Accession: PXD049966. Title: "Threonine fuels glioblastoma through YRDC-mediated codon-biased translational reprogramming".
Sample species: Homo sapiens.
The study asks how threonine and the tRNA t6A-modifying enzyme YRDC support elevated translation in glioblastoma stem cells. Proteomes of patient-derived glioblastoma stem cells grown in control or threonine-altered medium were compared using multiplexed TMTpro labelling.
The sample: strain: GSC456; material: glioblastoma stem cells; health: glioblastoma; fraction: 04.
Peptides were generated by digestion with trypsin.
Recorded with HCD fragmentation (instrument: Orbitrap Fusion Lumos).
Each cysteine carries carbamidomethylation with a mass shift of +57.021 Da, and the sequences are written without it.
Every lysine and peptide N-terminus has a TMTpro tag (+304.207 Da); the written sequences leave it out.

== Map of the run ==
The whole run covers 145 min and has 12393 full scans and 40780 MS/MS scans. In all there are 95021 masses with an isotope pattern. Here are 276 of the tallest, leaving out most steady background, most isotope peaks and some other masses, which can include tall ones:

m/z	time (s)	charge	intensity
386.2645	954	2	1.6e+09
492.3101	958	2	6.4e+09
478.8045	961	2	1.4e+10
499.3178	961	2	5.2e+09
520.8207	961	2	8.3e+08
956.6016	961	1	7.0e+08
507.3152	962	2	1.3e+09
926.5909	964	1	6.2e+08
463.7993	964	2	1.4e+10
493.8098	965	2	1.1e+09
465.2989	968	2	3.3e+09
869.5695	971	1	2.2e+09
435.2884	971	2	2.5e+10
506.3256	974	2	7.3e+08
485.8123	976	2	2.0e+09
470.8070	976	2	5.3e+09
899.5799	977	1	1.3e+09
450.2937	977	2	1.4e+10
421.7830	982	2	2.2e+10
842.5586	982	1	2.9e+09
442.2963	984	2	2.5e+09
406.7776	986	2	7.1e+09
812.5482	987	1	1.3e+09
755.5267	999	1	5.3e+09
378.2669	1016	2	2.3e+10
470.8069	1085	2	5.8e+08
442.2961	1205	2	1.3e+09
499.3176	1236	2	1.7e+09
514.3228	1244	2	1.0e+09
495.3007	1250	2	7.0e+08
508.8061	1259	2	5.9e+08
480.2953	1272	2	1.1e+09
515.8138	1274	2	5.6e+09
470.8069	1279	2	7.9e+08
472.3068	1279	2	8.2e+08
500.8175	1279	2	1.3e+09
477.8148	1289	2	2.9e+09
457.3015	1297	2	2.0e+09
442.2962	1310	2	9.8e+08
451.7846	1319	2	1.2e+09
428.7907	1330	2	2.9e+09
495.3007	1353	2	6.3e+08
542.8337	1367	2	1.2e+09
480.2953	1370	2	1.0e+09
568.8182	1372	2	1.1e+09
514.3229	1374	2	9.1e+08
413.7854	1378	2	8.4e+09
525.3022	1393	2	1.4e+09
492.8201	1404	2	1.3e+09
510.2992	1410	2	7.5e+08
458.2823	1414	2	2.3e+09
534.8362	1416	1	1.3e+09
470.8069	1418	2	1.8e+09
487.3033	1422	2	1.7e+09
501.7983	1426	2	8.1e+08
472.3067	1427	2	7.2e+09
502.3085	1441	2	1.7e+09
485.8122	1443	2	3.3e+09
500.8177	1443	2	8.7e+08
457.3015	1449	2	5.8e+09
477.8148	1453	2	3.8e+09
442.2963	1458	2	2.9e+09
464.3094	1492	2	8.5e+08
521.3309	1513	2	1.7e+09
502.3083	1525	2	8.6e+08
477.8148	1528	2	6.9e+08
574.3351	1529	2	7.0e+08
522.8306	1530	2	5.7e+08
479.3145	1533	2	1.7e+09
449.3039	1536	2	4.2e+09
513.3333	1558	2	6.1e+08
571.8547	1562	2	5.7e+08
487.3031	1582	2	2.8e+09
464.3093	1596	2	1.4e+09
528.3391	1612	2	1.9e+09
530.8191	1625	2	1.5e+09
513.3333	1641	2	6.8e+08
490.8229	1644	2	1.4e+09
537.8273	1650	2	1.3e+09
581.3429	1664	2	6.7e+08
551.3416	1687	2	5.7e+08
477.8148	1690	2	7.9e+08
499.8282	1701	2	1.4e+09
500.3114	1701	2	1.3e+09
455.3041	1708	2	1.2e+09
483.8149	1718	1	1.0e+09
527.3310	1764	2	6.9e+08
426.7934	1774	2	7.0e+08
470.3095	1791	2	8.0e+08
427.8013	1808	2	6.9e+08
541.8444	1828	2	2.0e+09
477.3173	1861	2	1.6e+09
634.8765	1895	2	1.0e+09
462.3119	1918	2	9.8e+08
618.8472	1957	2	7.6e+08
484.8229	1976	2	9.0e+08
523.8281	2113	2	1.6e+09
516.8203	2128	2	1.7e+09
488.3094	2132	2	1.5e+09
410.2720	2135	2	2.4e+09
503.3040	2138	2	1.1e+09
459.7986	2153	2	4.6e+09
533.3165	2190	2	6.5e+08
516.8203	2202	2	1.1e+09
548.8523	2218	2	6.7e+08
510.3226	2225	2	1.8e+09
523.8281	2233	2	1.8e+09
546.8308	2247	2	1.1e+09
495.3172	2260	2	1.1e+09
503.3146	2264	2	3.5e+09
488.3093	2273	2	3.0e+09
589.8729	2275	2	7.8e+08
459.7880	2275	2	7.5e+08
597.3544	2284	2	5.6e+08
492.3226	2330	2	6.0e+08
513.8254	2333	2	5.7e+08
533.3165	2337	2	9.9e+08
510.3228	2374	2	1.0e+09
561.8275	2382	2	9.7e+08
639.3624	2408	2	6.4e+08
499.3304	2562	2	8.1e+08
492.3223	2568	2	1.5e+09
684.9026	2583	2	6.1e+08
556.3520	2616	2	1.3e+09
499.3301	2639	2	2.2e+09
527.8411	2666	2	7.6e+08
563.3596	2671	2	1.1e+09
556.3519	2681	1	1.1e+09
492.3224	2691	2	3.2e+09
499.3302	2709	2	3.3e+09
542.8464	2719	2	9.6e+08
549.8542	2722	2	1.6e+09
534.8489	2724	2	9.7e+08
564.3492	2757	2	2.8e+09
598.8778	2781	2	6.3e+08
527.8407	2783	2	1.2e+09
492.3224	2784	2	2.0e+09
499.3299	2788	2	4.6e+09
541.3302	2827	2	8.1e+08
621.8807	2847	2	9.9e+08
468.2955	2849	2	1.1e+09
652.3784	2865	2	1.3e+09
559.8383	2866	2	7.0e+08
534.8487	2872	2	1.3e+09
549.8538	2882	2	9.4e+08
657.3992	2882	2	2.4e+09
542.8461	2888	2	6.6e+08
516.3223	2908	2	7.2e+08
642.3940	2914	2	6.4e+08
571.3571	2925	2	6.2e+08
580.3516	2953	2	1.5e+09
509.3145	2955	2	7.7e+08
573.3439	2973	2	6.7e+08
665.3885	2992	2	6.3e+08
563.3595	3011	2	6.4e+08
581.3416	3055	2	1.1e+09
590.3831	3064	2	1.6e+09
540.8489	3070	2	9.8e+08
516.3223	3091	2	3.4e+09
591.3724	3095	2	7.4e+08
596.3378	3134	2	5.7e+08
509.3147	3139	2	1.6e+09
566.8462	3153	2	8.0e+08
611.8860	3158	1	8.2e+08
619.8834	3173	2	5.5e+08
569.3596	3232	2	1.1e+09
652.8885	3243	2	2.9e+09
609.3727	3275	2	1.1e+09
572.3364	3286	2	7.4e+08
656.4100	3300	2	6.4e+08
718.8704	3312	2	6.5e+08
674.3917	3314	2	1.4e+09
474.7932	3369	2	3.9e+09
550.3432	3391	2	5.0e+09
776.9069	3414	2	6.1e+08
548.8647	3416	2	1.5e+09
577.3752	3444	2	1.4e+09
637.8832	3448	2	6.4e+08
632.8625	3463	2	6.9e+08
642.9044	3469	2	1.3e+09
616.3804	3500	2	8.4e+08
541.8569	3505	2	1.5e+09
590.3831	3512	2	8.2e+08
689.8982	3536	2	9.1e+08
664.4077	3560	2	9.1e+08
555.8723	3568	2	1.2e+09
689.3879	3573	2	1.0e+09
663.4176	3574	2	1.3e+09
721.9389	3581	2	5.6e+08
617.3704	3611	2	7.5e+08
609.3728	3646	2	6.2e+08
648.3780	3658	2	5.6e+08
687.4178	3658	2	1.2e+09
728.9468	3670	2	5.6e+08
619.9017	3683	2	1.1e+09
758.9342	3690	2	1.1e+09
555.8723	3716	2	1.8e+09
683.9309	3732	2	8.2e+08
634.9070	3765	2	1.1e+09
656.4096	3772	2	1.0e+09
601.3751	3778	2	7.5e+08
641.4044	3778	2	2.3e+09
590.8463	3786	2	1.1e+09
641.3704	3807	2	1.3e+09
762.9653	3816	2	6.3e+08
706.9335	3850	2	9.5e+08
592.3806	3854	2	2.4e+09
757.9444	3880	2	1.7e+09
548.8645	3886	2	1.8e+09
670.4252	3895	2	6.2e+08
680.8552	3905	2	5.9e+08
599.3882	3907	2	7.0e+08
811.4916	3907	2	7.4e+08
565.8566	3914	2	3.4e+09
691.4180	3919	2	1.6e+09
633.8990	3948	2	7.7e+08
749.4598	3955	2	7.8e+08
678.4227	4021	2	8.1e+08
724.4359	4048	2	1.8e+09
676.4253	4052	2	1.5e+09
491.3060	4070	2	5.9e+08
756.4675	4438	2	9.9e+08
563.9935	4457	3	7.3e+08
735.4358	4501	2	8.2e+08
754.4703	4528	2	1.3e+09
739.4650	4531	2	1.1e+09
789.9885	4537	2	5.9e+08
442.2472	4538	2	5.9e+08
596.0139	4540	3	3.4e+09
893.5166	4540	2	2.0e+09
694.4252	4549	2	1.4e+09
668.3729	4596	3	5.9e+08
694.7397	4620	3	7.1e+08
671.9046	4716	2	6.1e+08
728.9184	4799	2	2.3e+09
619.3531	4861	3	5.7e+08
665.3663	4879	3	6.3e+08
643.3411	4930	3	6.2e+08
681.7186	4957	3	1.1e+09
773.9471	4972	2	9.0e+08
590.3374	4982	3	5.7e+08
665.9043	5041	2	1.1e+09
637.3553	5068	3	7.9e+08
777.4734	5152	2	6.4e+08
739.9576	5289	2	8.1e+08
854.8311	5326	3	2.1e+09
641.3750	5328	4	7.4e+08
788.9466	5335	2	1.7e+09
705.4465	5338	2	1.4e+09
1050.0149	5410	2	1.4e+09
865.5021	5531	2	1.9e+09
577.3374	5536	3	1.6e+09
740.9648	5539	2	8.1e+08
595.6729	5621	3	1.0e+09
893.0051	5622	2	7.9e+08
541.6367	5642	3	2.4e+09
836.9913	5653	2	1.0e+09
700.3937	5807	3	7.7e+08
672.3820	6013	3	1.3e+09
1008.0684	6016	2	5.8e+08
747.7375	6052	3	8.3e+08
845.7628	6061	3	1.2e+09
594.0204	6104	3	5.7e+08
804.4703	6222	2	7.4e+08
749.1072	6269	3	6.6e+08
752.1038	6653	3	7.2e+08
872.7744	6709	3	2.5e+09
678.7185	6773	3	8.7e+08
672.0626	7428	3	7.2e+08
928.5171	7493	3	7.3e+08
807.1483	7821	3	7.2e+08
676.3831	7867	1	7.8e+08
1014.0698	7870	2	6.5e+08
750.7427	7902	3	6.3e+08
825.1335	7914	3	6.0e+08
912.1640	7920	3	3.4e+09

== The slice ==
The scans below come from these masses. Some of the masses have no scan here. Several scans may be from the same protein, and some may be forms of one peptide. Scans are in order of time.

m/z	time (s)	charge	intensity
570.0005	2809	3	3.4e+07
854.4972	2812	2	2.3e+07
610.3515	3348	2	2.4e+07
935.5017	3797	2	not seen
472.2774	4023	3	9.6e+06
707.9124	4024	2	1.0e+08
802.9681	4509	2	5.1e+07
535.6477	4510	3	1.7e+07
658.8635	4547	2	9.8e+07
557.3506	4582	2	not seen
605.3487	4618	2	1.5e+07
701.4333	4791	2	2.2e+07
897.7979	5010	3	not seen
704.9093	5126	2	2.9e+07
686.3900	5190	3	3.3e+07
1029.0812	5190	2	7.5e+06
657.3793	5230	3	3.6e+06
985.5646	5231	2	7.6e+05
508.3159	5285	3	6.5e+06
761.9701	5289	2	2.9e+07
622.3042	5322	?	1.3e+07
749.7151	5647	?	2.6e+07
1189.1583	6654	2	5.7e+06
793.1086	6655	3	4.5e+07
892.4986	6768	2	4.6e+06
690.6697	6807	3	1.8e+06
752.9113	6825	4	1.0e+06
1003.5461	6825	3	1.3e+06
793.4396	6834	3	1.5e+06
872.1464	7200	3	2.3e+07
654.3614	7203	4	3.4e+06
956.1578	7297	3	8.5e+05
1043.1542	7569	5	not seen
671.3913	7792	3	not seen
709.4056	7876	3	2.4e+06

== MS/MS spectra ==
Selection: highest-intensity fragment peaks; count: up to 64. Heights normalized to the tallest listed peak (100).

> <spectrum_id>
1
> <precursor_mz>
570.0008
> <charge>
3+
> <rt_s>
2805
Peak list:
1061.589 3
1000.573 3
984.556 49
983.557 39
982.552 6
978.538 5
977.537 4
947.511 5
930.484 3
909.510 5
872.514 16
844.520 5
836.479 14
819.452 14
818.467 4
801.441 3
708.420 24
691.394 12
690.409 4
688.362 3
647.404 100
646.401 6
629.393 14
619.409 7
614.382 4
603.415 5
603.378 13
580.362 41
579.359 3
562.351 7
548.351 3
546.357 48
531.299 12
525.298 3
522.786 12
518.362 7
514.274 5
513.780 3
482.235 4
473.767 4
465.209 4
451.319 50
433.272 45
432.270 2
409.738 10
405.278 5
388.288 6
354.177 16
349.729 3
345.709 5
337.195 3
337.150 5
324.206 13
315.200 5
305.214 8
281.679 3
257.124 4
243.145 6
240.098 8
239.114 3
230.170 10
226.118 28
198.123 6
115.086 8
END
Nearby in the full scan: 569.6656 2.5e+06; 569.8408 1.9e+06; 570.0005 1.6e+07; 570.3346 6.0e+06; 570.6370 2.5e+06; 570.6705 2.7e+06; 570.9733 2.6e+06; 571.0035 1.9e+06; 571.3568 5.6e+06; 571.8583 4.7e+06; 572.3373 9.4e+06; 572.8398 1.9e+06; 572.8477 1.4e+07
Putative peptide: QITPQQQEK, probability 0.99
From: DNA-dependent protein kinase catalytic subunit (PRKDC, P78527)
Matched peaks:
647.404: b3+
451.319: y1+
546.357: b2+
433.272: b1+
580.362: y2+
226.118: int(PQ)
708.420: y3+
354.177: int(PQQ)
872.514: b5+
819.452: y4-NH3+
836.479: y4+
629.393: b3-H2O+
691.394: y3-NH3+
522.786: y6-NH3++
531.299: y6++
409.738: y4-H2O++
305.214: intact tag
562.351: y2-H2O+
619.409: a3+
518.362: a2+
198.123: int(PQ-CO)
345.709: y3-H2O++
405.278: a1+
947.511: y5-NH3+
844.520: a5+
257.124: int(QQ)
818.467: y4-H2O+
690.409: y3-H2O+
482.235: int(PQQQ)
473.767: y5-H2O++
1000.573: b6+
1061.589: y6+
281.679: y2-H2O++

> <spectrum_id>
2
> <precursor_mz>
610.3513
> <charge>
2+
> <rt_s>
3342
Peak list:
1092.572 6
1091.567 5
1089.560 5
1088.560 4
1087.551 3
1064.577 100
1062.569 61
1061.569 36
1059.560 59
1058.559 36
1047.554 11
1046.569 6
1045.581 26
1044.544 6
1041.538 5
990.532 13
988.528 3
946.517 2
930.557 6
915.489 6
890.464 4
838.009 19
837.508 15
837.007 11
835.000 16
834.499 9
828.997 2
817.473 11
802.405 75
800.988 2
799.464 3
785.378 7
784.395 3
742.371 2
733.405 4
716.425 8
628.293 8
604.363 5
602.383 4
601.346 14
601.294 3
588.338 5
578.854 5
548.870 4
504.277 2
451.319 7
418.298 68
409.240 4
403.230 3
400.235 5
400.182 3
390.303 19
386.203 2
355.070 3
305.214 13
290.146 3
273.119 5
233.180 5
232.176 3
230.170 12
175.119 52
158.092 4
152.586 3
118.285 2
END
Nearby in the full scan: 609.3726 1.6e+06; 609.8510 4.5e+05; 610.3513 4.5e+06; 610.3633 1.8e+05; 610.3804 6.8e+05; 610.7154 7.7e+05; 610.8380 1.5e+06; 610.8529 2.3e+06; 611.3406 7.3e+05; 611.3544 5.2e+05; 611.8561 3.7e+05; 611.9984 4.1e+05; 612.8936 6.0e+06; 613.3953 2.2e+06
Putative peptide: LPSNTLDR, probability 0.99
From: DNA-dependent protein kinase catalytic subunit (PRKDC, P78527)
Matched peaks:
802.405: y7+
418.298: b1+
175.119: y1+
1045.581: b7+
390.303: a1+
601.346: precursor-H2O++
305.214: intact tag
817.473: b5+
628.293: int(PSNTLD)
716.425: b4+
785.378: y7-NH3+
930.557: b6+
273.119: y2-NH3+
602.383: b3+
158.092: y1-NH3+
799.464: b5-H2O+
601.294: y5-NH3+
400.182: int(PSNT)
403.230: y3+
290.146: y2+
784.395: y7-H2O+
386.203: y3-NH3+
504.277: y4+

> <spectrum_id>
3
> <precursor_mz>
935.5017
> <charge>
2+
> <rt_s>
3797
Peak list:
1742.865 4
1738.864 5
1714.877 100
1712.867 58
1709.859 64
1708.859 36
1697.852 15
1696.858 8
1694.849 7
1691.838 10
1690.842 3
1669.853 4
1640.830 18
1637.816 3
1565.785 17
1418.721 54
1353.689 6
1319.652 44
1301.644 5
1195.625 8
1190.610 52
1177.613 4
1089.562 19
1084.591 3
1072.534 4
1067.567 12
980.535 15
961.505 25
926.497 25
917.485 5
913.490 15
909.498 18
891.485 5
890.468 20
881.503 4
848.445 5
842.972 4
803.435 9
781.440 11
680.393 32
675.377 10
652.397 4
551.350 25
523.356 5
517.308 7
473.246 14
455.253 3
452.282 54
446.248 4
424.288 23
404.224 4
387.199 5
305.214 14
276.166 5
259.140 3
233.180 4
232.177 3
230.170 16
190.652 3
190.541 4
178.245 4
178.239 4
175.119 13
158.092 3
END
Putative peptide: FVETQASQGTLQTR, probability 0.99
From: DNA-dependent protein kinase catalytic subunit (PRKDC, P78527)
Matched peaks:
1418.721: y13+
452.282: b1+
1190.610: y11+
1319.652: y12+
680.393: b3+
551.350: b2+
926.497: precursor-H2O++
961.505: y9+
424.288: a1+
890.468: y8+
1089.562: y10+
909.498: b5+
980.535: b6+
305.214: intact tag
175.119: y1+
1067.567: b7+
781.440: b4+
675.377: y6+
803.435: y7+
1195.625: b8+
517.308: y4+
1353.689: b10+
1301.644: y12-H2O+
523.356: a2+
276.166: y2+
387.199: y3-NH3+
891.485: b5-H2O+
881.503: a5+
1177.613: b8-H2O+
1072.534: y10-NH3+
404.224: y3+
652.397: a3+
158.092: y1-NH3+
259.140: y2-NH3+

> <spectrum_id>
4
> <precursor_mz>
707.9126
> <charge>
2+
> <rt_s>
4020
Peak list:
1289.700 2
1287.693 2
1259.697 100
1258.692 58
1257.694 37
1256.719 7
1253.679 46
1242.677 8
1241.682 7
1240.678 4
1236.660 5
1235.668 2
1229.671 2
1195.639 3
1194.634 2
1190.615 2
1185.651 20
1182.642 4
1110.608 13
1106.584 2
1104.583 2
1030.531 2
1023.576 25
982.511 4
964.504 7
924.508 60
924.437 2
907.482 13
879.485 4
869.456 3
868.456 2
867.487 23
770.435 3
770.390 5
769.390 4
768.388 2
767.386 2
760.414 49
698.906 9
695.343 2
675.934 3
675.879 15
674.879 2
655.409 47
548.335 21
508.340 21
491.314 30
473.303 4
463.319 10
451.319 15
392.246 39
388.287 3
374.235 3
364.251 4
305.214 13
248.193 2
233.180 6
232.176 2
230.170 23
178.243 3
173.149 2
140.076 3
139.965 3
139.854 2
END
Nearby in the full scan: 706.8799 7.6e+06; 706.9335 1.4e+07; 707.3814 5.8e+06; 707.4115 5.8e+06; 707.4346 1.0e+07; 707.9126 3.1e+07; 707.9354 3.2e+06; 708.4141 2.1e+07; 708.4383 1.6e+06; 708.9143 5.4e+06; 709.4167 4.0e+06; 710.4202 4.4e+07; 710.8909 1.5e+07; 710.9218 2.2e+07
Putative peptide: SVGPDFGK, probability 0.99
From: DNA-dependent protein kinase catalytic subunit (PRKDC, P78527)
Matched peaks:
924.508: y6+
760.414: b5+
655.409: y3+
392.246: b1+
491.314: b2+
1023.576: y7+
867.487: y5+
548.335: b3+
508.340: y2+
451.319: y1+
907.482: b6+
305.214: intact tag
463.319: a2+
698.906: precursor-H2O++
964.504: b7+
473.303: b2-H2O+
364.251: a1+
879.485: a6+
770.435: y4+

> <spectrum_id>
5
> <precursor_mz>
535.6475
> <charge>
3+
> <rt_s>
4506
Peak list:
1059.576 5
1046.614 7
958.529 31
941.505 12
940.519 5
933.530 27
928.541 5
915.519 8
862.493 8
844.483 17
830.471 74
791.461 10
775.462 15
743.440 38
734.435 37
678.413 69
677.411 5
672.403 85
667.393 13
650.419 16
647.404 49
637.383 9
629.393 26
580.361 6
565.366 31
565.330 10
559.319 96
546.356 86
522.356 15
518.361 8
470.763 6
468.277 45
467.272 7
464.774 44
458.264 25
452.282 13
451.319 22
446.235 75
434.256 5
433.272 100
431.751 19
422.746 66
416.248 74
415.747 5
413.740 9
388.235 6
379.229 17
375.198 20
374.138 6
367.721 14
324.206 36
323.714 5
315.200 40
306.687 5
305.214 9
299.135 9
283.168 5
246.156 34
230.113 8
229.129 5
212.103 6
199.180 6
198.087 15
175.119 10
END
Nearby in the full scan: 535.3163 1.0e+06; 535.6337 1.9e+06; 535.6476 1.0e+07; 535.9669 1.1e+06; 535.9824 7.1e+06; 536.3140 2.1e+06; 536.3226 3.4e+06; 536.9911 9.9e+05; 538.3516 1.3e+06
Putative peptide: QITQSALLAEAR, probability 0.99
From: DNA-dependent protein kinase catalytic subunit (PRKDC, P78527)
Matched peaks:
433.272: b1+
559.319: y5+
546.356: b2+
672.403: y6+
446.235: y4+
830.471: y8+
647.404: b3+
743.440: y7+
246.156: y2+
958.529: y9+
933.530: b6+
629.393: b3-H2O+
375.198: y3+
844.483: b5-H2O+
775.462: b4+
941.505: y9-NH3+
175.119: y1+
305.214: intact tag
862.493: b5+
518.361: a2+
915.519: b6-H2O+
230.113: int(TQ)
1046.614: b7+
212.103: int(TQ-H2O)
470.763: y9-H2O++
940.519: y9-H2O+
229.129: y2-NH3+
1059.576: y10+

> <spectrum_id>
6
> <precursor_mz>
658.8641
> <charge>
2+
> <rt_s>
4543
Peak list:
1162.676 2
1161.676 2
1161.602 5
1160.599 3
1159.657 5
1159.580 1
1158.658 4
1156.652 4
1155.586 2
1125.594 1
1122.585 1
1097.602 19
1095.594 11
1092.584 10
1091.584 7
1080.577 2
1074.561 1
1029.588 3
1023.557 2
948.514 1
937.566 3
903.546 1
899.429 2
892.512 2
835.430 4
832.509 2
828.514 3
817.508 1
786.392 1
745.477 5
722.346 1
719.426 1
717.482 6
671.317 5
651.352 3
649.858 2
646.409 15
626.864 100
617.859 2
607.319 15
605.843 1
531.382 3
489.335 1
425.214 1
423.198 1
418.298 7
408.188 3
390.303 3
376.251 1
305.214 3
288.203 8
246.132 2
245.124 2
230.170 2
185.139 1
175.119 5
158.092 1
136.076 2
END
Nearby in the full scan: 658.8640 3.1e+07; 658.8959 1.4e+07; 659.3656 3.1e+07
Putative peptide: ILDVM(+15.99)YSR, probability 0.99
From: DNA-dependent protein kinase catalytic subunit (PRKDC, P78527)
Matched peaks:
626.864: precursor-CH4SO++
607.319: y5-CH4SO+
646.409: b3+
418.298: b1+
717.482: a4+
175.119: y1+
671.317: y5+
745.477: b4+
835.430: y7-CH4SO+
390.303: a1+
531.382: b2+
828.514: b5-CH4SO+
305.214: intact tag
408.188: y3-NH3+
892.512: b5+
245.124: y2-NH3+
649.858: precursor-H2O++
136.076: Imm-Y
899.429: y7+
722.346: y6-CH4SO+
425.214: y3+
158.092: y1-NH3+

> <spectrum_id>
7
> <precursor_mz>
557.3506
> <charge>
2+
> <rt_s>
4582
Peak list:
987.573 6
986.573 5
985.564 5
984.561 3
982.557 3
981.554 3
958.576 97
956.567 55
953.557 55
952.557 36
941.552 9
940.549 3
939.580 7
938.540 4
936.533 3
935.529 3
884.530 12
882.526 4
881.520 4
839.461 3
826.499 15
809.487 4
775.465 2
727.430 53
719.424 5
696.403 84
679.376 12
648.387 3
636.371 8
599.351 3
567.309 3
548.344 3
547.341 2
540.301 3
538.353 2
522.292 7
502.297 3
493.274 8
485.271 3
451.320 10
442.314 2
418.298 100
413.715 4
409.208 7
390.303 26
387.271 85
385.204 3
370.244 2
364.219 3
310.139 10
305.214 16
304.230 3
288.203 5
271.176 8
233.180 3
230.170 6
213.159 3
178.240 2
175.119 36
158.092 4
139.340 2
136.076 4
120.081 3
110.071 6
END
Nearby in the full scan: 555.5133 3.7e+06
Putative peptide: LPPDVLR, probability 0.99
From: DNA-dependent protein kinase catalytic subunit (PRKDC, P78527)
Matched peaks:
418.298: b1+
387.271: y3+
696.403: y6+
727.430: b4+
175.119: y1+
390.303: a1+
305.214: intact tag
826.499: b5+
679.376: y6-NH3+
310.139: int(PPD)
271.176: y2-NH3+
522.292: int(PPDVL)
409.208: int(PPDV)
939.580: b6+
288.203: y2+
158.092: y1-NH3+
213.159: int(VL)
485.271: y4-NH3+
502.297: y4+
599.351: y5+
548.344: precursor-H2O++
370.244: y3-NH3+

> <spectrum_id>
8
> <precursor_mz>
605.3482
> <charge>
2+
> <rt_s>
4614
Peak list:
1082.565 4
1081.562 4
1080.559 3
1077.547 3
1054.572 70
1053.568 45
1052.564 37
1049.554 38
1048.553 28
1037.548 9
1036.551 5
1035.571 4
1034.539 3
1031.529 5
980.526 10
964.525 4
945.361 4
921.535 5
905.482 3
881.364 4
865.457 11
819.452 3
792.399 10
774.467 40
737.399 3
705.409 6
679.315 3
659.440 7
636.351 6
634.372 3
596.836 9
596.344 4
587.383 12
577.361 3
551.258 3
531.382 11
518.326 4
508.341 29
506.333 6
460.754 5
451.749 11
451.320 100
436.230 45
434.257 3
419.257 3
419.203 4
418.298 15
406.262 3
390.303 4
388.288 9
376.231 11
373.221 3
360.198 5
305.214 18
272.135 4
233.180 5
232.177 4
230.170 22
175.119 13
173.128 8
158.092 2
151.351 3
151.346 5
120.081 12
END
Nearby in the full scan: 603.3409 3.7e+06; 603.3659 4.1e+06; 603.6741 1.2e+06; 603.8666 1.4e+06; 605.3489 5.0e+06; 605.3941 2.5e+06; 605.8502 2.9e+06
Putative peptide: LLQDFNR, probability 0.99
From: DNA-dependent protein kinase catalytic subunit (PRKDC, P78527)
Matched peaks:
436.230: y3+
774.467: b4+
305.214: intact tag
418.298: b1+
175.119: y1+
120.081: Imm-F
531.382: b2+
792.399: y6+
596.836: precursor-NH3++
659.440: b3+
921.535: b5+
596.344: precursor-H2O++
272.135: y2-NH3+
419.203: y3-NH3+
1035.571: b6+
390.303: a1+
551.258: y4+
679.315: y5+
158.092: y1-NH3+

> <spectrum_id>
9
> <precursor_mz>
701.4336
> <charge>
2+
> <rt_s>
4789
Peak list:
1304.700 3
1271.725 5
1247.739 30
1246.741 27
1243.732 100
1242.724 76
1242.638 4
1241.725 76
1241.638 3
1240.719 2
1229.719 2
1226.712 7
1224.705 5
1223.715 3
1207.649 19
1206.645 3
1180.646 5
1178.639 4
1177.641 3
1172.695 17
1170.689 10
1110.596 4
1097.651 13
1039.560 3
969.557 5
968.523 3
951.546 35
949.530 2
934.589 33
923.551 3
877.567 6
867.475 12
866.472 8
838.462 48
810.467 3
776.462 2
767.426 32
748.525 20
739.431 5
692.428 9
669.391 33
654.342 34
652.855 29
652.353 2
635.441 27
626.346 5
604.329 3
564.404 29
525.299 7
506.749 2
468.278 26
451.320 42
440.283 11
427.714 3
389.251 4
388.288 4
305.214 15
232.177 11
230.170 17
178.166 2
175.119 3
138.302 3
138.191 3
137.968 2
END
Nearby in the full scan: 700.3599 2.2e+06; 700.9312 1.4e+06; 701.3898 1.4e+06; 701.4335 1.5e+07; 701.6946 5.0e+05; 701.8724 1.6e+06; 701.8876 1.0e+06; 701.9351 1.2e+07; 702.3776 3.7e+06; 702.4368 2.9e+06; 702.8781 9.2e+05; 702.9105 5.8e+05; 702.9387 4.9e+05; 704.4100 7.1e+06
Putative peptide: YGELALK, probability 0.99
From: DNA-dependent protein kinase catalytic subunit (PRKDC, P78527)
Matched peaks:
838.462: b5+
451.320: y1+
951.546: b6+
654.342: b3+
934.589: y6+
767.426: b4+
564.404: y2+
635.441: y3+
468.278: b1+
748.525: y4+
305.214: intact tag
440.283: a1+
692.428: precursor-H2O++
525.299: b2+
877.567: y5+
626.346: a3+
739.431: a4+
923.551: a6+
810.467: a5+

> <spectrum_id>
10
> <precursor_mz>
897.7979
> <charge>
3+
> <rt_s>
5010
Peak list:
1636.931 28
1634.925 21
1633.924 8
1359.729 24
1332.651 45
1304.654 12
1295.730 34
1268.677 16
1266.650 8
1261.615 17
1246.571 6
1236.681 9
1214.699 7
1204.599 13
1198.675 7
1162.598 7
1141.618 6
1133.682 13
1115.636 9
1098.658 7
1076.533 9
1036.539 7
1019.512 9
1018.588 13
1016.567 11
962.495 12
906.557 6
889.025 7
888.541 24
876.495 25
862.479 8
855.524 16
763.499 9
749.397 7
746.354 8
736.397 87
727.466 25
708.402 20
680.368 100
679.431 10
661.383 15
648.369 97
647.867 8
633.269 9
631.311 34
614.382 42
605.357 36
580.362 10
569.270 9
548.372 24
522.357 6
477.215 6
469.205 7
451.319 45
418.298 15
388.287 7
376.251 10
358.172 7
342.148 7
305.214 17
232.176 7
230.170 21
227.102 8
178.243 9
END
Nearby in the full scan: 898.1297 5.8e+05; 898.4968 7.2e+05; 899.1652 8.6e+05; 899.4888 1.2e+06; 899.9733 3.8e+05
Putative peptide: ATQMPEGGQGAPPM(+15.99)YQLYK, probability 0.99
From: DNA-dependent protein kinase catalytic subunit (PRKDC, P78527)
Matched peaks:
680.368: y8++
648.369: y8-CH4SO++
736.397: b4+
451.319: y1+
1332.651: b11+
614.382: y2+
605.357: b3+
1295.730: y8-CH4SO+
727.466: y3+
1359.729: y8+
708.402: a4+
305.214: intact tag
1261.615: b10+
855.524: y4+
1204.599: b9+
1018.588: y5+
1304.654: a11+
962.495: b6+
376.251: b1+
1019.512: b7+
633.269: int(PPM(+15.99)YQ)
1076.533: b8+
746.354: int(PPM(+15.99)YQL)
227.102: int(PE)
469.205: int(PEGGQ)
1198.675: y7-CH4SO+
342.148: int(PPM(+15.99))

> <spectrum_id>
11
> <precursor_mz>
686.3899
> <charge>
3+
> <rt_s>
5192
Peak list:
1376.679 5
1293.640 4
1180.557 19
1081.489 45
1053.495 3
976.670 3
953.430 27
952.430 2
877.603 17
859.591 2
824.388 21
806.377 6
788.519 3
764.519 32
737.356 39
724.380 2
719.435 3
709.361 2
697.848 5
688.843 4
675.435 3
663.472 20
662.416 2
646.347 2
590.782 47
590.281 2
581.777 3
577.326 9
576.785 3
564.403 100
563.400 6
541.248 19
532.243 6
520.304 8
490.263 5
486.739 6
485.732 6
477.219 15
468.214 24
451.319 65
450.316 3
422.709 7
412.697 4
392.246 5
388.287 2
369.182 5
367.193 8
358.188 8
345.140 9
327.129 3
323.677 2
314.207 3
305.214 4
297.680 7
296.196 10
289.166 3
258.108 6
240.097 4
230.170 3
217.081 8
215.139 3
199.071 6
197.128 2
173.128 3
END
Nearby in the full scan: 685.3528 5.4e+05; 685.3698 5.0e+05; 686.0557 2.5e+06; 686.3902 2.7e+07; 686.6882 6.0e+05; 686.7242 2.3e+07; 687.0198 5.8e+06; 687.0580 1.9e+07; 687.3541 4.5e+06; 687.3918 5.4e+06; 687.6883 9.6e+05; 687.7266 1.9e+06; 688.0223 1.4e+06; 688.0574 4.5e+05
Putative peptide: SQGCSEQVLTVLK, probability 0.99
From: DNA-dependent protein kinase catalytic subunit (PRKDC, P78527)
Matched peaks:
564.403: y2+
451.319: y1+
1081.489: b7+
737.356: b4+
764.519: y4+
953.430: b6+
824.388: b5+
663.472: y3+
1180.557: b8+
877.603: y5+
296.196: int(VLT-H2O)
345.140: int(SEQ)
577.326: b3+
520.304: b2+
217.081: int(SE)
199.071: int(SE-H2O)
806.377: b5-H2O+
258.108: int(EQ)
1376.679: b10-H2O+
392.246: b1+
240.097: int(EQ-H2O)
305.214: intact tag
1293.640: b9+
976.670: y6+
314.207: int(VLT)
327.129: int(SEQ-H2O)
1053.495: a7+
215.139: int(LT)
859.591: y5-H2O+
709.361: a4+
197.128: int(LT-H2O)
Further peaks fit a co-eluting peptide: VISALAEM(+15.99)DSGPNK/3 at m/z 686.05, with y3+ 662.416, b4+ 675.435, y4+ 719.435, b5+ 788.519

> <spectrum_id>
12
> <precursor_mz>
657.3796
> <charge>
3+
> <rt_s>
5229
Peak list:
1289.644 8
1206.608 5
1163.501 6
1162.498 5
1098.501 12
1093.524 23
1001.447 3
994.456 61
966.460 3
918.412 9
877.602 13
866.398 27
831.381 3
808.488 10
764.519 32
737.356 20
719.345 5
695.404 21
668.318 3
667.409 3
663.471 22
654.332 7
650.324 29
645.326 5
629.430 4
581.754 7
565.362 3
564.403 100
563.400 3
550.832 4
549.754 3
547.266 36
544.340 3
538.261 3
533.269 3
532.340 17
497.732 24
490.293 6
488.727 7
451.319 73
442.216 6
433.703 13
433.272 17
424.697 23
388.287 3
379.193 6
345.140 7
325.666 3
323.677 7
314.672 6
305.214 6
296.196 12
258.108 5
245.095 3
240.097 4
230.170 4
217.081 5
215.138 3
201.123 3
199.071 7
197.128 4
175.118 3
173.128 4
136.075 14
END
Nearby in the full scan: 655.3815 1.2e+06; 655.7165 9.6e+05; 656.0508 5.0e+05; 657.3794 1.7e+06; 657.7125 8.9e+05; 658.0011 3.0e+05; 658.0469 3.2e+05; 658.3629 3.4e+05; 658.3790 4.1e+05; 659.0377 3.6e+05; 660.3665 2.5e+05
Relative to scan 11, this peptide measures about 87.03 Da lighter. Shared peaks include scan 11's y1+, y2+, y3+, y4+ and y5+. Moved by the same mass: that scan's b2+ to 433.272 (b1+ here), b3+ to 490.293 (b2+ here), b4+ to 650.324 (b3+ here), b5+ to 737.356 (b4+ here), b6+ to 866.398 (b5+ here).
Putative peptide: QGCSEQVLTVLK, probability 0.99
From: DNA-dependent protein kinase catalytic subunit (PRKDC, P78527)
Matched peaks:
564.403: y2+
451.319: y1+
994.456: b6+
764.519: y4+
650.324: b3+
866.398: b5+
1093.524: b7+
663.471: y3+
737.356: b4+
433.272: b1+
877.602: y5+
1289.644: b9-H2O+
345.140: int(SEQ)
199.071: int(SE-H2O)
490.293: b2+
305.214: intact tag
217.081: int(SE)
719.345: b4-H2O+
1206.608: b8+
258.108: int(EQ)
197.128: int(LT-H2O)
173.128: int(TV-CO)
240.097: int(EQ-H2O)
215.138: int(LT)
966.460: a6+
201.123: int(TV)

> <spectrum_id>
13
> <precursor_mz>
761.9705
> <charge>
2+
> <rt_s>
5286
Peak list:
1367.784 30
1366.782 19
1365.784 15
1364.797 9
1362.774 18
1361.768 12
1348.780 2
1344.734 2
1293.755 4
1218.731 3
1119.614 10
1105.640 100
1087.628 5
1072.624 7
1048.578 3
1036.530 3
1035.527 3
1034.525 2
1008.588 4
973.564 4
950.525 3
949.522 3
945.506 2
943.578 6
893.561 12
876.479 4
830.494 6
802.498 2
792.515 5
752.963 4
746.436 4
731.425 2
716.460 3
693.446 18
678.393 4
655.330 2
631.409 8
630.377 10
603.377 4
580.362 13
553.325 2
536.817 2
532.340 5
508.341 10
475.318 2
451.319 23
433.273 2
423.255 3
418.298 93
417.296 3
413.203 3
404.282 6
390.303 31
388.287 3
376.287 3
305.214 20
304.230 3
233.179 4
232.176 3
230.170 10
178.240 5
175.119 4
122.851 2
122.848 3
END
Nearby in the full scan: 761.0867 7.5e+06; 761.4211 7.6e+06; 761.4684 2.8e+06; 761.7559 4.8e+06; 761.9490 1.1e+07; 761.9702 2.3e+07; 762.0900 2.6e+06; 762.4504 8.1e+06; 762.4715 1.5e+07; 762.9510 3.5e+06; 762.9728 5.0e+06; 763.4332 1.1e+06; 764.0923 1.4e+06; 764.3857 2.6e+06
Putative peptide: IPDTVLEK, probability 0.99
From: DNA-dependent protein kinase catalytic subunit (PRKDC, P78527)
Matched peaks:
1105.640: y7+
418.298: b1+
390.303: a1+
451.319: y1+
305.214: intact tag
693.446: y3+
580.362: y2+
893.561: y5+
630.377: b3+
1072.624: b7+
943.578: b6+
830.494: b5+
792.515: y4+
1087.628: y7-H2O+
1008.588: y6+
752.963: precursor-H2O++
413.203: int(PDTV)
655.330: int(PDTVLE)
553.325: y7++
731.425: b4+
802.498: a5+
Further peaks fit a co-eluting peptide: VAQLEQVYIR/2 at m/z 761.95, with y1+ 175.119, b2+ 475.318, b3+ 603.377, y5+ 678.393, b4+ 716.460, b6+ 973.564, y8+ 1048.578, y9+ 1119.614, b9+ 1348.780

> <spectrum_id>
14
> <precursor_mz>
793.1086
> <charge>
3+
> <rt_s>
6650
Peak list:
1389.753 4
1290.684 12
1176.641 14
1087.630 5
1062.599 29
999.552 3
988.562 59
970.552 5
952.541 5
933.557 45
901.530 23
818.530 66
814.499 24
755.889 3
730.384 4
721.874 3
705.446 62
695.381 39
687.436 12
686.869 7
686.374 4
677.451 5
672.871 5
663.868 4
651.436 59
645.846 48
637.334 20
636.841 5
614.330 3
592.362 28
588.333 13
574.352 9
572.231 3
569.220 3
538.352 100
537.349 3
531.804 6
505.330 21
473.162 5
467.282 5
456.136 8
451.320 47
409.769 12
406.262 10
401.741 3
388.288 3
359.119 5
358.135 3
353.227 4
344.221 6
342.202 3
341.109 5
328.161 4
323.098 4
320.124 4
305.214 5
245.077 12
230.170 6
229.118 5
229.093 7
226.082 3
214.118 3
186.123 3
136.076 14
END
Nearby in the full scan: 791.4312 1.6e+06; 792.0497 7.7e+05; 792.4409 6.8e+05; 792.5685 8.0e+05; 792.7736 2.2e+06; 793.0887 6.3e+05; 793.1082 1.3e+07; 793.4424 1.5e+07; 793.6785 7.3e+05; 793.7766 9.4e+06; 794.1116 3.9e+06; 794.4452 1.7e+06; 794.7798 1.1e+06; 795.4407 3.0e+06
Putative peptide: TVSLLDENNVSSYLSK, probability 0.99
From: DNA-dependent protein kinase catalytic subunit (PRKDC, P78527)
Matched peaks:
538.352: y2+
818.530: b5+
705.446: b4+
988.562: y6+
651.436: y3+
451.320: y1+
933.557: b6+
1062.599: b7+
592.362: b3+
814.499: y4+
901.530: y5+
505.330: b2+
1176.641: b8+
136.076: Imm-Y
687.436: b4-H2O+
245.077: int(DE)
1290.684: b9+
406.262: b1+
574.352: b3-H2O+
229.093: int(NN)
359.119: int(DEN)
677.451: a4+
305.214: intact tag
1087.630: y7+
341.109: int(DEN-H2O)
473.162: int(DENN)
229.118: int(LD)
970.552: y6-H2O+
1389.753: b10+
328.161: int(NNV)
214.118: int(NV)
358.135: int(ENN)
342.202: int(LLD)
186.123: int(NV-CO)

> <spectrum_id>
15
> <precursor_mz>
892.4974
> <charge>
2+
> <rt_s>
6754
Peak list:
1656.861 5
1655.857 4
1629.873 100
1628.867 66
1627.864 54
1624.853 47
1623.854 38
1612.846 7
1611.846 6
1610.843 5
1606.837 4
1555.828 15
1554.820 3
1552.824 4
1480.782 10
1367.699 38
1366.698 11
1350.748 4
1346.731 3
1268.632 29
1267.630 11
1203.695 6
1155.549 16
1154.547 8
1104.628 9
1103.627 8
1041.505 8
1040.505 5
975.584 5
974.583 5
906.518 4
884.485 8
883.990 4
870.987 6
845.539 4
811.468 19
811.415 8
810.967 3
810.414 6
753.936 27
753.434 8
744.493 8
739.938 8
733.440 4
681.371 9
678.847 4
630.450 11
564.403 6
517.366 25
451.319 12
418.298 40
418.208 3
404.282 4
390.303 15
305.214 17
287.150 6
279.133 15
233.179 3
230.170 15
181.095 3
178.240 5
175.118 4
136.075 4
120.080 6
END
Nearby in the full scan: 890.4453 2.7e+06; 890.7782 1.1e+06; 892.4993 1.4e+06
Putative peptide: LVINTEEVFRPY, probability 0.99
From: DNA-dependent protein kinase catalytic subunit (PRKDC, P78527)
Matched peaks:
418.298: b1+
517.366: b2+
305.214: intact tag
390.303: a1+
279.133: y2+
1267.630: y10+
1366.698: y11+
630.450: b3+
1104.628: b7+ iso1
681.371: y5+
753.434: b10++
1103.627: b7+
884.485: precursor-NH3++ iso1
1154.547: y9+
744.493: b4+
810.414: y6+
120.080: Imm-F
1040.505: y8+
975.584: b6+ iso1
974.583: b6+
883.990: precursor-NH3++
136.075: Imm-Y
845.539: b5+
418.208: y3-NH3+

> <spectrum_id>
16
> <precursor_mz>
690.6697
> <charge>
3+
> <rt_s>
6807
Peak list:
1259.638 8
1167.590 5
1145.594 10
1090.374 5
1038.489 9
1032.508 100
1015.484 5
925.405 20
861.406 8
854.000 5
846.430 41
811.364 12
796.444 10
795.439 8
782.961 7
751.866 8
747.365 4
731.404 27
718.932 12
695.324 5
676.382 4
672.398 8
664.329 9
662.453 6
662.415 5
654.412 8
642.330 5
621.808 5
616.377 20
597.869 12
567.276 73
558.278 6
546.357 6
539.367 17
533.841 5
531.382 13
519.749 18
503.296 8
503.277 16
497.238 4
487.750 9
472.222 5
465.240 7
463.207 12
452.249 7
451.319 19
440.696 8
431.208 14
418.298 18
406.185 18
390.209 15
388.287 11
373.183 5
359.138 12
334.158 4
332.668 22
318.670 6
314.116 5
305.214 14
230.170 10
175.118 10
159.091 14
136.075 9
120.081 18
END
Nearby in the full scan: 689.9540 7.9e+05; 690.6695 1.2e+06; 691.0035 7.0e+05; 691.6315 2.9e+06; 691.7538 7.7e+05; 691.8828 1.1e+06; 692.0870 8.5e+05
Putative peptide: M(+15.99)DPM(+15.99)NIWDDIITNR, probability 0.99
From: DNA-dependent protein kinase catalytic subunit (PRKDC, P78527)
Matched peaks:
1032.508: y8+
567.276: b2+
846.430: y7+
731.404: y6+
925.405: b5+
616.377: y5+
503.277: b2-CH4SO+
390.209: y3+
305.214: intact tag
159.091: Imm-W
359.138: int(PM(+15.99)N)
811.364: b4+
1145.594: y9+
175.118: y1+
1038.489: b6+
664.329: b3+
1259.638: y10+
861.406: b5-CH4SO+
503.296: y4+
452.249: b1+
1015.484: y8-NH3+
472.222: int(PM(+15.99)NI)
695.324: y11-NH3++
373.183: y3-NH3+
621.808: y10-NH3++
747.365: b4-CH4SO+

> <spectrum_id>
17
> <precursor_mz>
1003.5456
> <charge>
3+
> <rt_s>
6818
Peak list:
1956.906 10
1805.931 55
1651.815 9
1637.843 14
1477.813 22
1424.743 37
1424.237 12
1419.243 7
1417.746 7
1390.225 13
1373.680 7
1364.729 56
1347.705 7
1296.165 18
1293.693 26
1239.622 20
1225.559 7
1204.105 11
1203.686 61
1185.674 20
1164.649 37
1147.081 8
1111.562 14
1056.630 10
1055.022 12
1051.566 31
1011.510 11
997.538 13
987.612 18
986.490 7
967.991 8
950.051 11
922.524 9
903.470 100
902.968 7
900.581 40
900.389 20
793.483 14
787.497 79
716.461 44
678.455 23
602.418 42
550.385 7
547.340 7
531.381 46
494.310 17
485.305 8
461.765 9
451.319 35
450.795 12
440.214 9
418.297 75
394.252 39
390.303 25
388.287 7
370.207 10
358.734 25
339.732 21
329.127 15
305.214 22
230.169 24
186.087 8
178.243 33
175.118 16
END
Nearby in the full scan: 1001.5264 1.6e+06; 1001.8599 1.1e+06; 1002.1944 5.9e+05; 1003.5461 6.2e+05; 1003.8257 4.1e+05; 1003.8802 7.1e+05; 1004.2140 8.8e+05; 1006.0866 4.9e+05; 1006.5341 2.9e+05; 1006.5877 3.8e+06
Putative peptide: IIANALSSEPACLAEIEEDKAR, probability 0.99
From: DNA-dependent protein kinase catalytic subunit (PRKDC, P78527)
Matched peaks:
903.470: y13++
787.497: b5+
418.297: b1+
1203.686: b9+
1364.729: y9+
1805.931: y13+
531.381: b2+
716.461: b4+
602.418: b3+
900.581: b6+
1164.649: y7+
1051.566: y6+
1293.693: y8+
390.303: a1+
678.455: y3+
305.214: intact tag
1477.813: y10+
339.732: y3++
1185.674: b9-H2O+
1239.622: y20++
1296.165: y21++
987.612: b7+
175.118: y1+
329.127: int(PAC)
793.483: y4+
1111.562: y17++
1637.843: y11+
997.538: precursor-H2O+++
1055.022: y16++
1204.105: y19++
1011.510: y15++
1056.630: b8-H2O+
370.207: int(IANA)
922.524: y5+
461.765: y5++
967.991: y14++
186.087: int(AN)
1147.081: y18++
1347.705: y9-NH3+
1417.746: b21++

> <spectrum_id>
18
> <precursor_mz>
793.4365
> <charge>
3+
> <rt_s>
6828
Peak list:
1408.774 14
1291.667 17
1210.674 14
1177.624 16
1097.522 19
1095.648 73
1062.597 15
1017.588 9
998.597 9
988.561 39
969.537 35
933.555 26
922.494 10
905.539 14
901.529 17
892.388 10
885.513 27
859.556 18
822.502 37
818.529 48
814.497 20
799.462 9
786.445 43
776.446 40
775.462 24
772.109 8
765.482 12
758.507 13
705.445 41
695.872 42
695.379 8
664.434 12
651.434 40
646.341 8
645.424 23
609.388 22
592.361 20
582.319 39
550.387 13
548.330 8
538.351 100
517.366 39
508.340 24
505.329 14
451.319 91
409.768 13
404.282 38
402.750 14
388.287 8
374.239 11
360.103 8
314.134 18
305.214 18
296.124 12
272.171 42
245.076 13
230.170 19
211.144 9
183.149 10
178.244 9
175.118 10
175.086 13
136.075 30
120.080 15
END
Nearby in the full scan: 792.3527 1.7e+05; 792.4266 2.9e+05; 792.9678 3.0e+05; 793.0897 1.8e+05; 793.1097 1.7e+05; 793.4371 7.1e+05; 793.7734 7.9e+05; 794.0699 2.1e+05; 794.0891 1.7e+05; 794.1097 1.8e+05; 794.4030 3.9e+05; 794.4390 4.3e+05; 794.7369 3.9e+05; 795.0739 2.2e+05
Compared with scan 14, this peptide measures about 0.98 Da heavier. Shared peaks include scan 14's b6+, b7+, y1+, y2+, y3+, y4+, y5+ and y6+. Shifted by that mass: that scan's b8+ to 1177.624, b9+ to 1291.667.
Putative peptide: TVSLLDEN(+0.98)NVSSYLSK, probability 0.95
From: DNA-dependent protein kinase catalytic subunit (PRKDC, P78527)
Matched peaks:
538.351: y2+
451.319: y1+
818.529: b5+
705.445: b4+
651.434: y3+
988.561: y6+
136.075: Imm-Y
933.555: b6+
592.361: b3+
814.497: y4+
305.214: intact tag
1291.667: b9+
901.529: y5+
1177.624: b8+
1062.597: b7+
505.329: b2+
360.103: int(DEN(+0.98))

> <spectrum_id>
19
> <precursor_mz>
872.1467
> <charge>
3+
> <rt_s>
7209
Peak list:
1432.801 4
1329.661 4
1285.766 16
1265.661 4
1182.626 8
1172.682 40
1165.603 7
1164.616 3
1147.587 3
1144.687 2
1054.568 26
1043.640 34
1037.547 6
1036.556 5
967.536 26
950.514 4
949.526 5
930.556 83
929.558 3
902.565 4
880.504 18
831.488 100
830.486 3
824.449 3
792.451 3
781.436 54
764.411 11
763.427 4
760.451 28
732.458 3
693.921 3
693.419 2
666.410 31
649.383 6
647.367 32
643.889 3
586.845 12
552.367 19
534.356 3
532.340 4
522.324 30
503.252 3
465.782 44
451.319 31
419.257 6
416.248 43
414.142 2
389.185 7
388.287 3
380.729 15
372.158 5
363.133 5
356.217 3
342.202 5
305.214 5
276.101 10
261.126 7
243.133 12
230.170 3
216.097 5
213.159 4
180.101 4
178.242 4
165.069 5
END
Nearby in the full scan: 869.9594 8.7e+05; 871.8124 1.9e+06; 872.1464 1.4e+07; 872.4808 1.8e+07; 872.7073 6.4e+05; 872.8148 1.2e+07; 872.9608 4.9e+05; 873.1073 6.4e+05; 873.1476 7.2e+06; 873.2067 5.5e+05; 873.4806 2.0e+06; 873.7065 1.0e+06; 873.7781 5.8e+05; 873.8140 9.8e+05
Putative peptide: NLDLAVLELM(+15.99)QSSVDNTK, probability 0.99
From: DNA-dependent protein kinase catalytic subunit (PRKDC, P78527)
Matched peaks:
831.488: b5+
930.556: b6+
781.436: y4+
1172.682: b8+
1043.640: b7+
647.367: b3+
666.410: y3+
451.319: y1+
760.451: b4+
1054.568: y7+
967.536: y6+
552.367: y2+
880.504: y5+
1285.766: b9+
243.133: int(LE)
764.411: y4-NH3+
276.101: int(M(+15.99)Q)
1182.626: y8+
389.185: int(LM(+15.99)Q)
1165.603: y8-NH3+
261.126: int(LM(+15.99))
649.383: y3-NH3+
419.257: b1+
1037.547: y7-NH3+
1036.556: y7-H2O+
949.526: y6-H2O+
363.133: int(M(+15.99)QS)
342.202: int(LDL)
305.214: intact tag
216.097: int(QS)
532.340: b2+
763.427: y4-H2O+
1432.801: b10+
950.514: y6-NH3+
902.565: a6+
213.159: int(VL)
1329.661: y9+
1265.661: y9-CH4SO+
534.356: y2-H2O+
1164.616: y8-H2O+
356.217: int(LEL)
503.252: int(LELM(+15.99))
732.458: a4+
1144.687: a8+

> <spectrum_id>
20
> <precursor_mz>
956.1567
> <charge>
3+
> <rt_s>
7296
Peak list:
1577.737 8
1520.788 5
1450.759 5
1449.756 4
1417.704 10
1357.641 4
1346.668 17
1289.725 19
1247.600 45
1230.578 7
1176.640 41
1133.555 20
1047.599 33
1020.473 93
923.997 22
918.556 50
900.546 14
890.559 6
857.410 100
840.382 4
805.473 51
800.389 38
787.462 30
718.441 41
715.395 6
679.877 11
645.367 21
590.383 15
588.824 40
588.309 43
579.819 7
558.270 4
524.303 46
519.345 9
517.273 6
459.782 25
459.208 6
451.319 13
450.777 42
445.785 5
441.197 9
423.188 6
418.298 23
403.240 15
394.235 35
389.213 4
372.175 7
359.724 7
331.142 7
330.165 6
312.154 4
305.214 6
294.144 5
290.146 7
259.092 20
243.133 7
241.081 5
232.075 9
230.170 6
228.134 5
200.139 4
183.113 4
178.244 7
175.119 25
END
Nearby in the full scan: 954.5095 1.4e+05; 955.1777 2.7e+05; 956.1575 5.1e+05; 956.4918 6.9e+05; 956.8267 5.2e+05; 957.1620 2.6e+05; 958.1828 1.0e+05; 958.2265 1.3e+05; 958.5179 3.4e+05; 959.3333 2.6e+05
Putative peptide: ITAQSIEELCAVNLYGPDAQVDR, probability 0.99
From: DNA-dependent protein kinase catalytic subunit (PRKDC, P78527)
Matched peaks:
857.410: y8+
1020.473: y9+
805.473: b5+
918.556: b6+
1247.600: y11+
588.309: y5+
1176.640: b8+
718.441: b4+
800.389: y7+
1047.599: b7+
787.462: b5-H2O+
175.119: y1+
418.298: b1+
1133.555: y10+
259.092: int(EE)
1289.725: b9+
1346.668: y12+
590.383: b3+
900.546: b6-H2O+
1417.704: y13+
519.345: b2+
232.075: int(CA)
1577.737: y14+
1230.578: y11-NH3+
243.133: int(IE)
372.175: int(IEE)
331.142: int(CAV)
290.146: y2+
305.214: intact tag
459.208: int(SIEE)
517.273: y4+
890.559: a6+
330.165: int(SIE)
1520.788: b11+
1450.759: b10+ iso1
228.134: int(NL)
241.081: int(EE-H2O)
840.382: y8-NH3+
389.213: y3+
1449.756: b10+
312.154: int(SIE-H2O)
200.139: int(NL-CO)

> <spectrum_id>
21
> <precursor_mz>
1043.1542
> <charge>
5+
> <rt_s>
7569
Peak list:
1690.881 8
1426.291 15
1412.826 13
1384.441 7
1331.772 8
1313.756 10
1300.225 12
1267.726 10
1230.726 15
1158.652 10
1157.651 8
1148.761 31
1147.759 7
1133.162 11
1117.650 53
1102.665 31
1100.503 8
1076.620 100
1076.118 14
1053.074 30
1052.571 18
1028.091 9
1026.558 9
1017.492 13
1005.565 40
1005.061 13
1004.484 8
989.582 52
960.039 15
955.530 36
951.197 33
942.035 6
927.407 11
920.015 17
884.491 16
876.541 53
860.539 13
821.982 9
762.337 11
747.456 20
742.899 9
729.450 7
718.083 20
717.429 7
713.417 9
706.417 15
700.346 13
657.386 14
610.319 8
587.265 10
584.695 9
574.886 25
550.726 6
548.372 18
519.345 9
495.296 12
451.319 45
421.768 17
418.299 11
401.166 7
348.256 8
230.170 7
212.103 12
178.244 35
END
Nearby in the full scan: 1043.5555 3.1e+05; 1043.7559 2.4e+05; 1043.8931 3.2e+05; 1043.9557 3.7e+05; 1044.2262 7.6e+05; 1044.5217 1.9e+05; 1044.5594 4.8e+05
Putative peptide: LDLTLEIQTVGEQEN(+0.98)GDEAPGVWM(+15.99)IPTSDPAANLHPAKPK, probability 0.55; alternatively LDLTLEIQTVGEQENGDEAPGVWM(+15.99)IPTSDPAANLHPAKPK with an M+1 precursor, probability 0.20; alternatively LDLTLEIQTVGEQENGDEAPGVW(+15.99)MIPTSDPAANLHPAKPK with an M+1 precursor, probability 0.05
From: DNA-dependent protein kinase catalytic subunit (PRKDC, P78527), if the peptide is right
Matched peaks (best match):
1076.620: y15++
876.541: y11++
989.582: b6+
451.319: y1+
951.197: y21+++
1102.665: b7+
1148.761: y5+
574.886: y5++
747.456: b4+
718.083: y15+++
548.372: y2+
1230.726: b8+
1426.291: y21++
700.346: int(PGVWM(+15.99)I)
1412.826: b10-H2O+
860.539: b5+
1133.162: y16++
418.299: b1+
587.265: int(PGVWM(+15.99))
1313.756: b9-H2O+
584.695: y11+++
1028.091: y14++
1331.772: b9+
729.450: b4-H2O+
401.166: int(PTSD)

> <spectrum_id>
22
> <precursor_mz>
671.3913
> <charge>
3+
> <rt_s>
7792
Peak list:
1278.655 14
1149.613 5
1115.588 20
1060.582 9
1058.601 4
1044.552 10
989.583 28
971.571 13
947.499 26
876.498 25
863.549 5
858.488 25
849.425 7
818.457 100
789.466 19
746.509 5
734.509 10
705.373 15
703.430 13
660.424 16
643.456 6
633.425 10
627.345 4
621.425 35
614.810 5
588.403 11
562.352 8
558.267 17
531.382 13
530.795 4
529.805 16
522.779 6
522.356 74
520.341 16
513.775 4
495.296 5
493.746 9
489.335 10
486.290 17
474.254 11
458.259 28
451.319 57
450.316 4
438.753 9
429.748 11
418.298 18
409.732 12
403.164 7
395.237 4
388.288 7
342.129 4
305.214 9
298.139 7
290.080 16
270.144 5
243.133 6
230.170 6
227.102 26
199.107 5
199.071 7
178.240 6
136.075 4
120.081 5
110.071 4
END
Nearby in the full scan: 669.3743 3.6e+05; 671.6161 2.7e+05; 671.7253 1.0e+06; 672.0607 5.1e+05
Putative peptide: ILEESLCELVAK, probability 0.99
From: DNA-dependent protein kinase catalytic subunit (PRKDC, P78527)
Matched peaks:
522.356: y2+
451.319: y1+
621.425: y3+
989.583: b6+
858.488: b5-H2O+
876.498: b5+
789.466: b4+
418.298: b1+
660.424: b3+
1278.655: b8+
531.382: b2+
971.571: b6-H2O+
734.509: y4+
305.214: intact tag
403.164: int(LCE)
1149.613: b7+
863.549: y5+

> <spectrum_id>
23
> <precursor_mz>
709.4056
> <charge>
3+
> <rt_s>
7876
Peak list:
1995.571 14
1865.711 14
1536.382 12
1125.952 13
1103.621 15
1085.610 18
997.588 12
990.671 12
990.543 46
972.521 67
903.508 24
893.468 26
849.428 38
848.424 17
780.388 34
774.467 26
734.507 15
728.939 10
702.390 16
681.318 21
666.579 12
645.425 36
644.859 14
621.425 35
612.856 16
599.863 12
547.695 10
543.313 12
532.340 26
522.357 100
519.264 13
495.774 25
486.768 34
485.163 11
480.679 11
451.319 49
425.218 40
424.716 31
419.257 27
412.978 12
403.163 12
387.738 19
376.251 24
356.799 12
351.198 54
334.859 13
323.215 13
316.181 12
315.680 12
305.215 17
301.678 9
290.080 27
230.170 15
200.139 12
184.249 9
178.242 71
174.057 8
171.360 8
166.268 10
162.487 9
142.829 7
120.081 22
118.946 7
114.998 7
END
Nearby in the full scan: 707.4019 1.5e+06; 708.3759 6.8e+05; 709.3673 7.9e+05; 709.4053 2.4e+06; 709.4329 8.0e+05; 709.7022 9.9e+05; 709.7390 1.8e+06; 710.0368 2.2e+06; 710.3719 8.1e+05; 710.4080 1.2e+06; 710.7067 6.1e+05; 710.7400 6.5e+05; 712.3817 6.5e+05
Relative to scan 22, this peptide measures about 114.04 Da heavier. Shared peaks include that scan's y1+, y2+, y3+ and y4+. Moved by the same mass: scan 22's b1+ to 532.340 (b2+ here), b2+ to 645.425 (b3+ here), b3+ to 774.467 (b4+ here), b4+ to 903.508 (b5+ here), b5+ to 990.543 (b6+ here).
Putative peptide: NILEESLCELVAK, probability 0.99
From: DNA-dependent protein kinase catalytic subunit (PRKDC, P78527)
Matched peaks:
522.357: y2+
451.319: y1+
990.543: b6+
645.425: b3+
621.425: y3+
419.257: b1+
532.340: b2+
774.467: b4+
903.508: b5+
1085.610: b7-H2O+
305.215: intact tag
734.507: y4+
1103.621: b7+
403.163: int(LCE)

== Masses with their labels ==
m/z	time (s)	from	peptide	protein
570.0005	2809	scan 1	QITPQQQEK	PRKDC
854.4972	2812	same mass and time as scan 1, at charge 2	QITPQQQEK	PRKDC
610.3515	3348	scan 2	LPSNTLDR	PRKDC
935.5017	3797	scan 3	FVETQASQGTLQTR	PRKDC
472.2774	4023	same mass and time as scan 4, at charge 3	SVGPDFGK	PRKDC
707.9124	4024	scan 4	SVGPDFGK	PRKDC
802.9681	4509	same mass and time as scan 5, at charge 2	QITQSALLAEAR	PRKDC
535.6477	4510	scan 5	QITQSALLAEAR	PRKDC
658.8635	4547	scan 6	ILDVM(+15.99)YSR	PRKDC
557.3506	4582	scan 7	LPPDVLR	PRKDC
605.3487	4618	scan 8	LLQDFNR	PRKDC
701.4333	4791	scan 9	YGELALK	PRKDC
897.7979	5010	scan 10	ATQMPEGGQGAPPM(+15.99)YQLYK	PRKDC
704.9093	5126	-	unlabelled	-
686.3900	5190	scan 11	SQGCSEQVLTVLK	PRKDC
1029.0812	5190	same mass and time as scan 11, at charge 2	SQGCSEQVLTVLK	PRKDC
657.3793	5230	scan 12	QGCSEQVLTVLK	PRKDC
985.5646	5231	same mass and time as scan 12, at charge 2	QGCSEQVLTVLK	PRKDC
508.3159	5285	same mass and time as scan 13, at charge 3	IPDTVLEK	PRKDC
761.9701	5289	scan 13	IPDTVLEK	PRKDC
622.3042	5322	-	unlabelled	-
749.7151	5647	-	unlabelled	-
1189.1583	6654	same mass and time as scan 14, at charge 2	TVSLLDENNVSSYLSK	PRKDC
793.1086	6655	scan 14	TVSLLDENNVSSYLSK	PRKDC
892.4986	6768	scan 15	LVINTEEVFRPY	PRKDC
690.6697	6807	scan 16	M(+15.99)DPM(+15.99)NIWDDIITNR	PRKDC
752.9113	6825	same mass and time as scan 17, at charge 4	IIANALSSEPACLAEIEEDKAR	PRKDC
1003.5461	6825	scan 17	IIANALSSEPACLAEIEEDKAR	PRKDC
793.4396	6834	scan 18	TVSLLDEN(+0.98)NVSSYLSK	PRKDC
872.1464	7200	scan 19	NLDLAVLELM(+15.99)QSSVDNTK	PRKDC
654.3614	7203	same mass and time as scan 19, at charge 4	NLDLAVLELM(+15.99)QSSVDNTK	PRKDC
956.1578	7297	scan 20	ITAQSIEELCAVNLYGPDAQVDR	PRKDC
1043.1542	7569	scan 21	LDLTLEIQTVGEQEN(+0.98)GDEAPGVWM(+15.99)IPTSDPAANLHPAKPK (uncertain)	PRKDC, if the peptide is right
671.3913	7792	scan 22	ILEESLCELVAK	PRKDC
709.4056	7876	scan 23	NILEESLCELVAK	PRKDC

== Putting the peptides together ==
- Scans 1, 2, 3, 4, 5, 6, 7, 8, 9, 10, 11, 12, 13, 14, 15, 16, 17, 18, 19, 20, 22 and 23: 21 peptides of DNA-dependent protein kinase catalytic subunit (PRKDC, P78527). These scans cover residues 157-163, 166-173, 945-963, 1043-1051, 1423-1445, 1574-1591, 1876-1883, 2149-2160, 2335-2347, 2531-2538, 2606-2619, 2695-2702, 2836-2842, 2916-2922, 2951-2962, 3173-3186, 3290-3318 and 3336-3357 of its 4128 residues. Scan 21 may belong here too.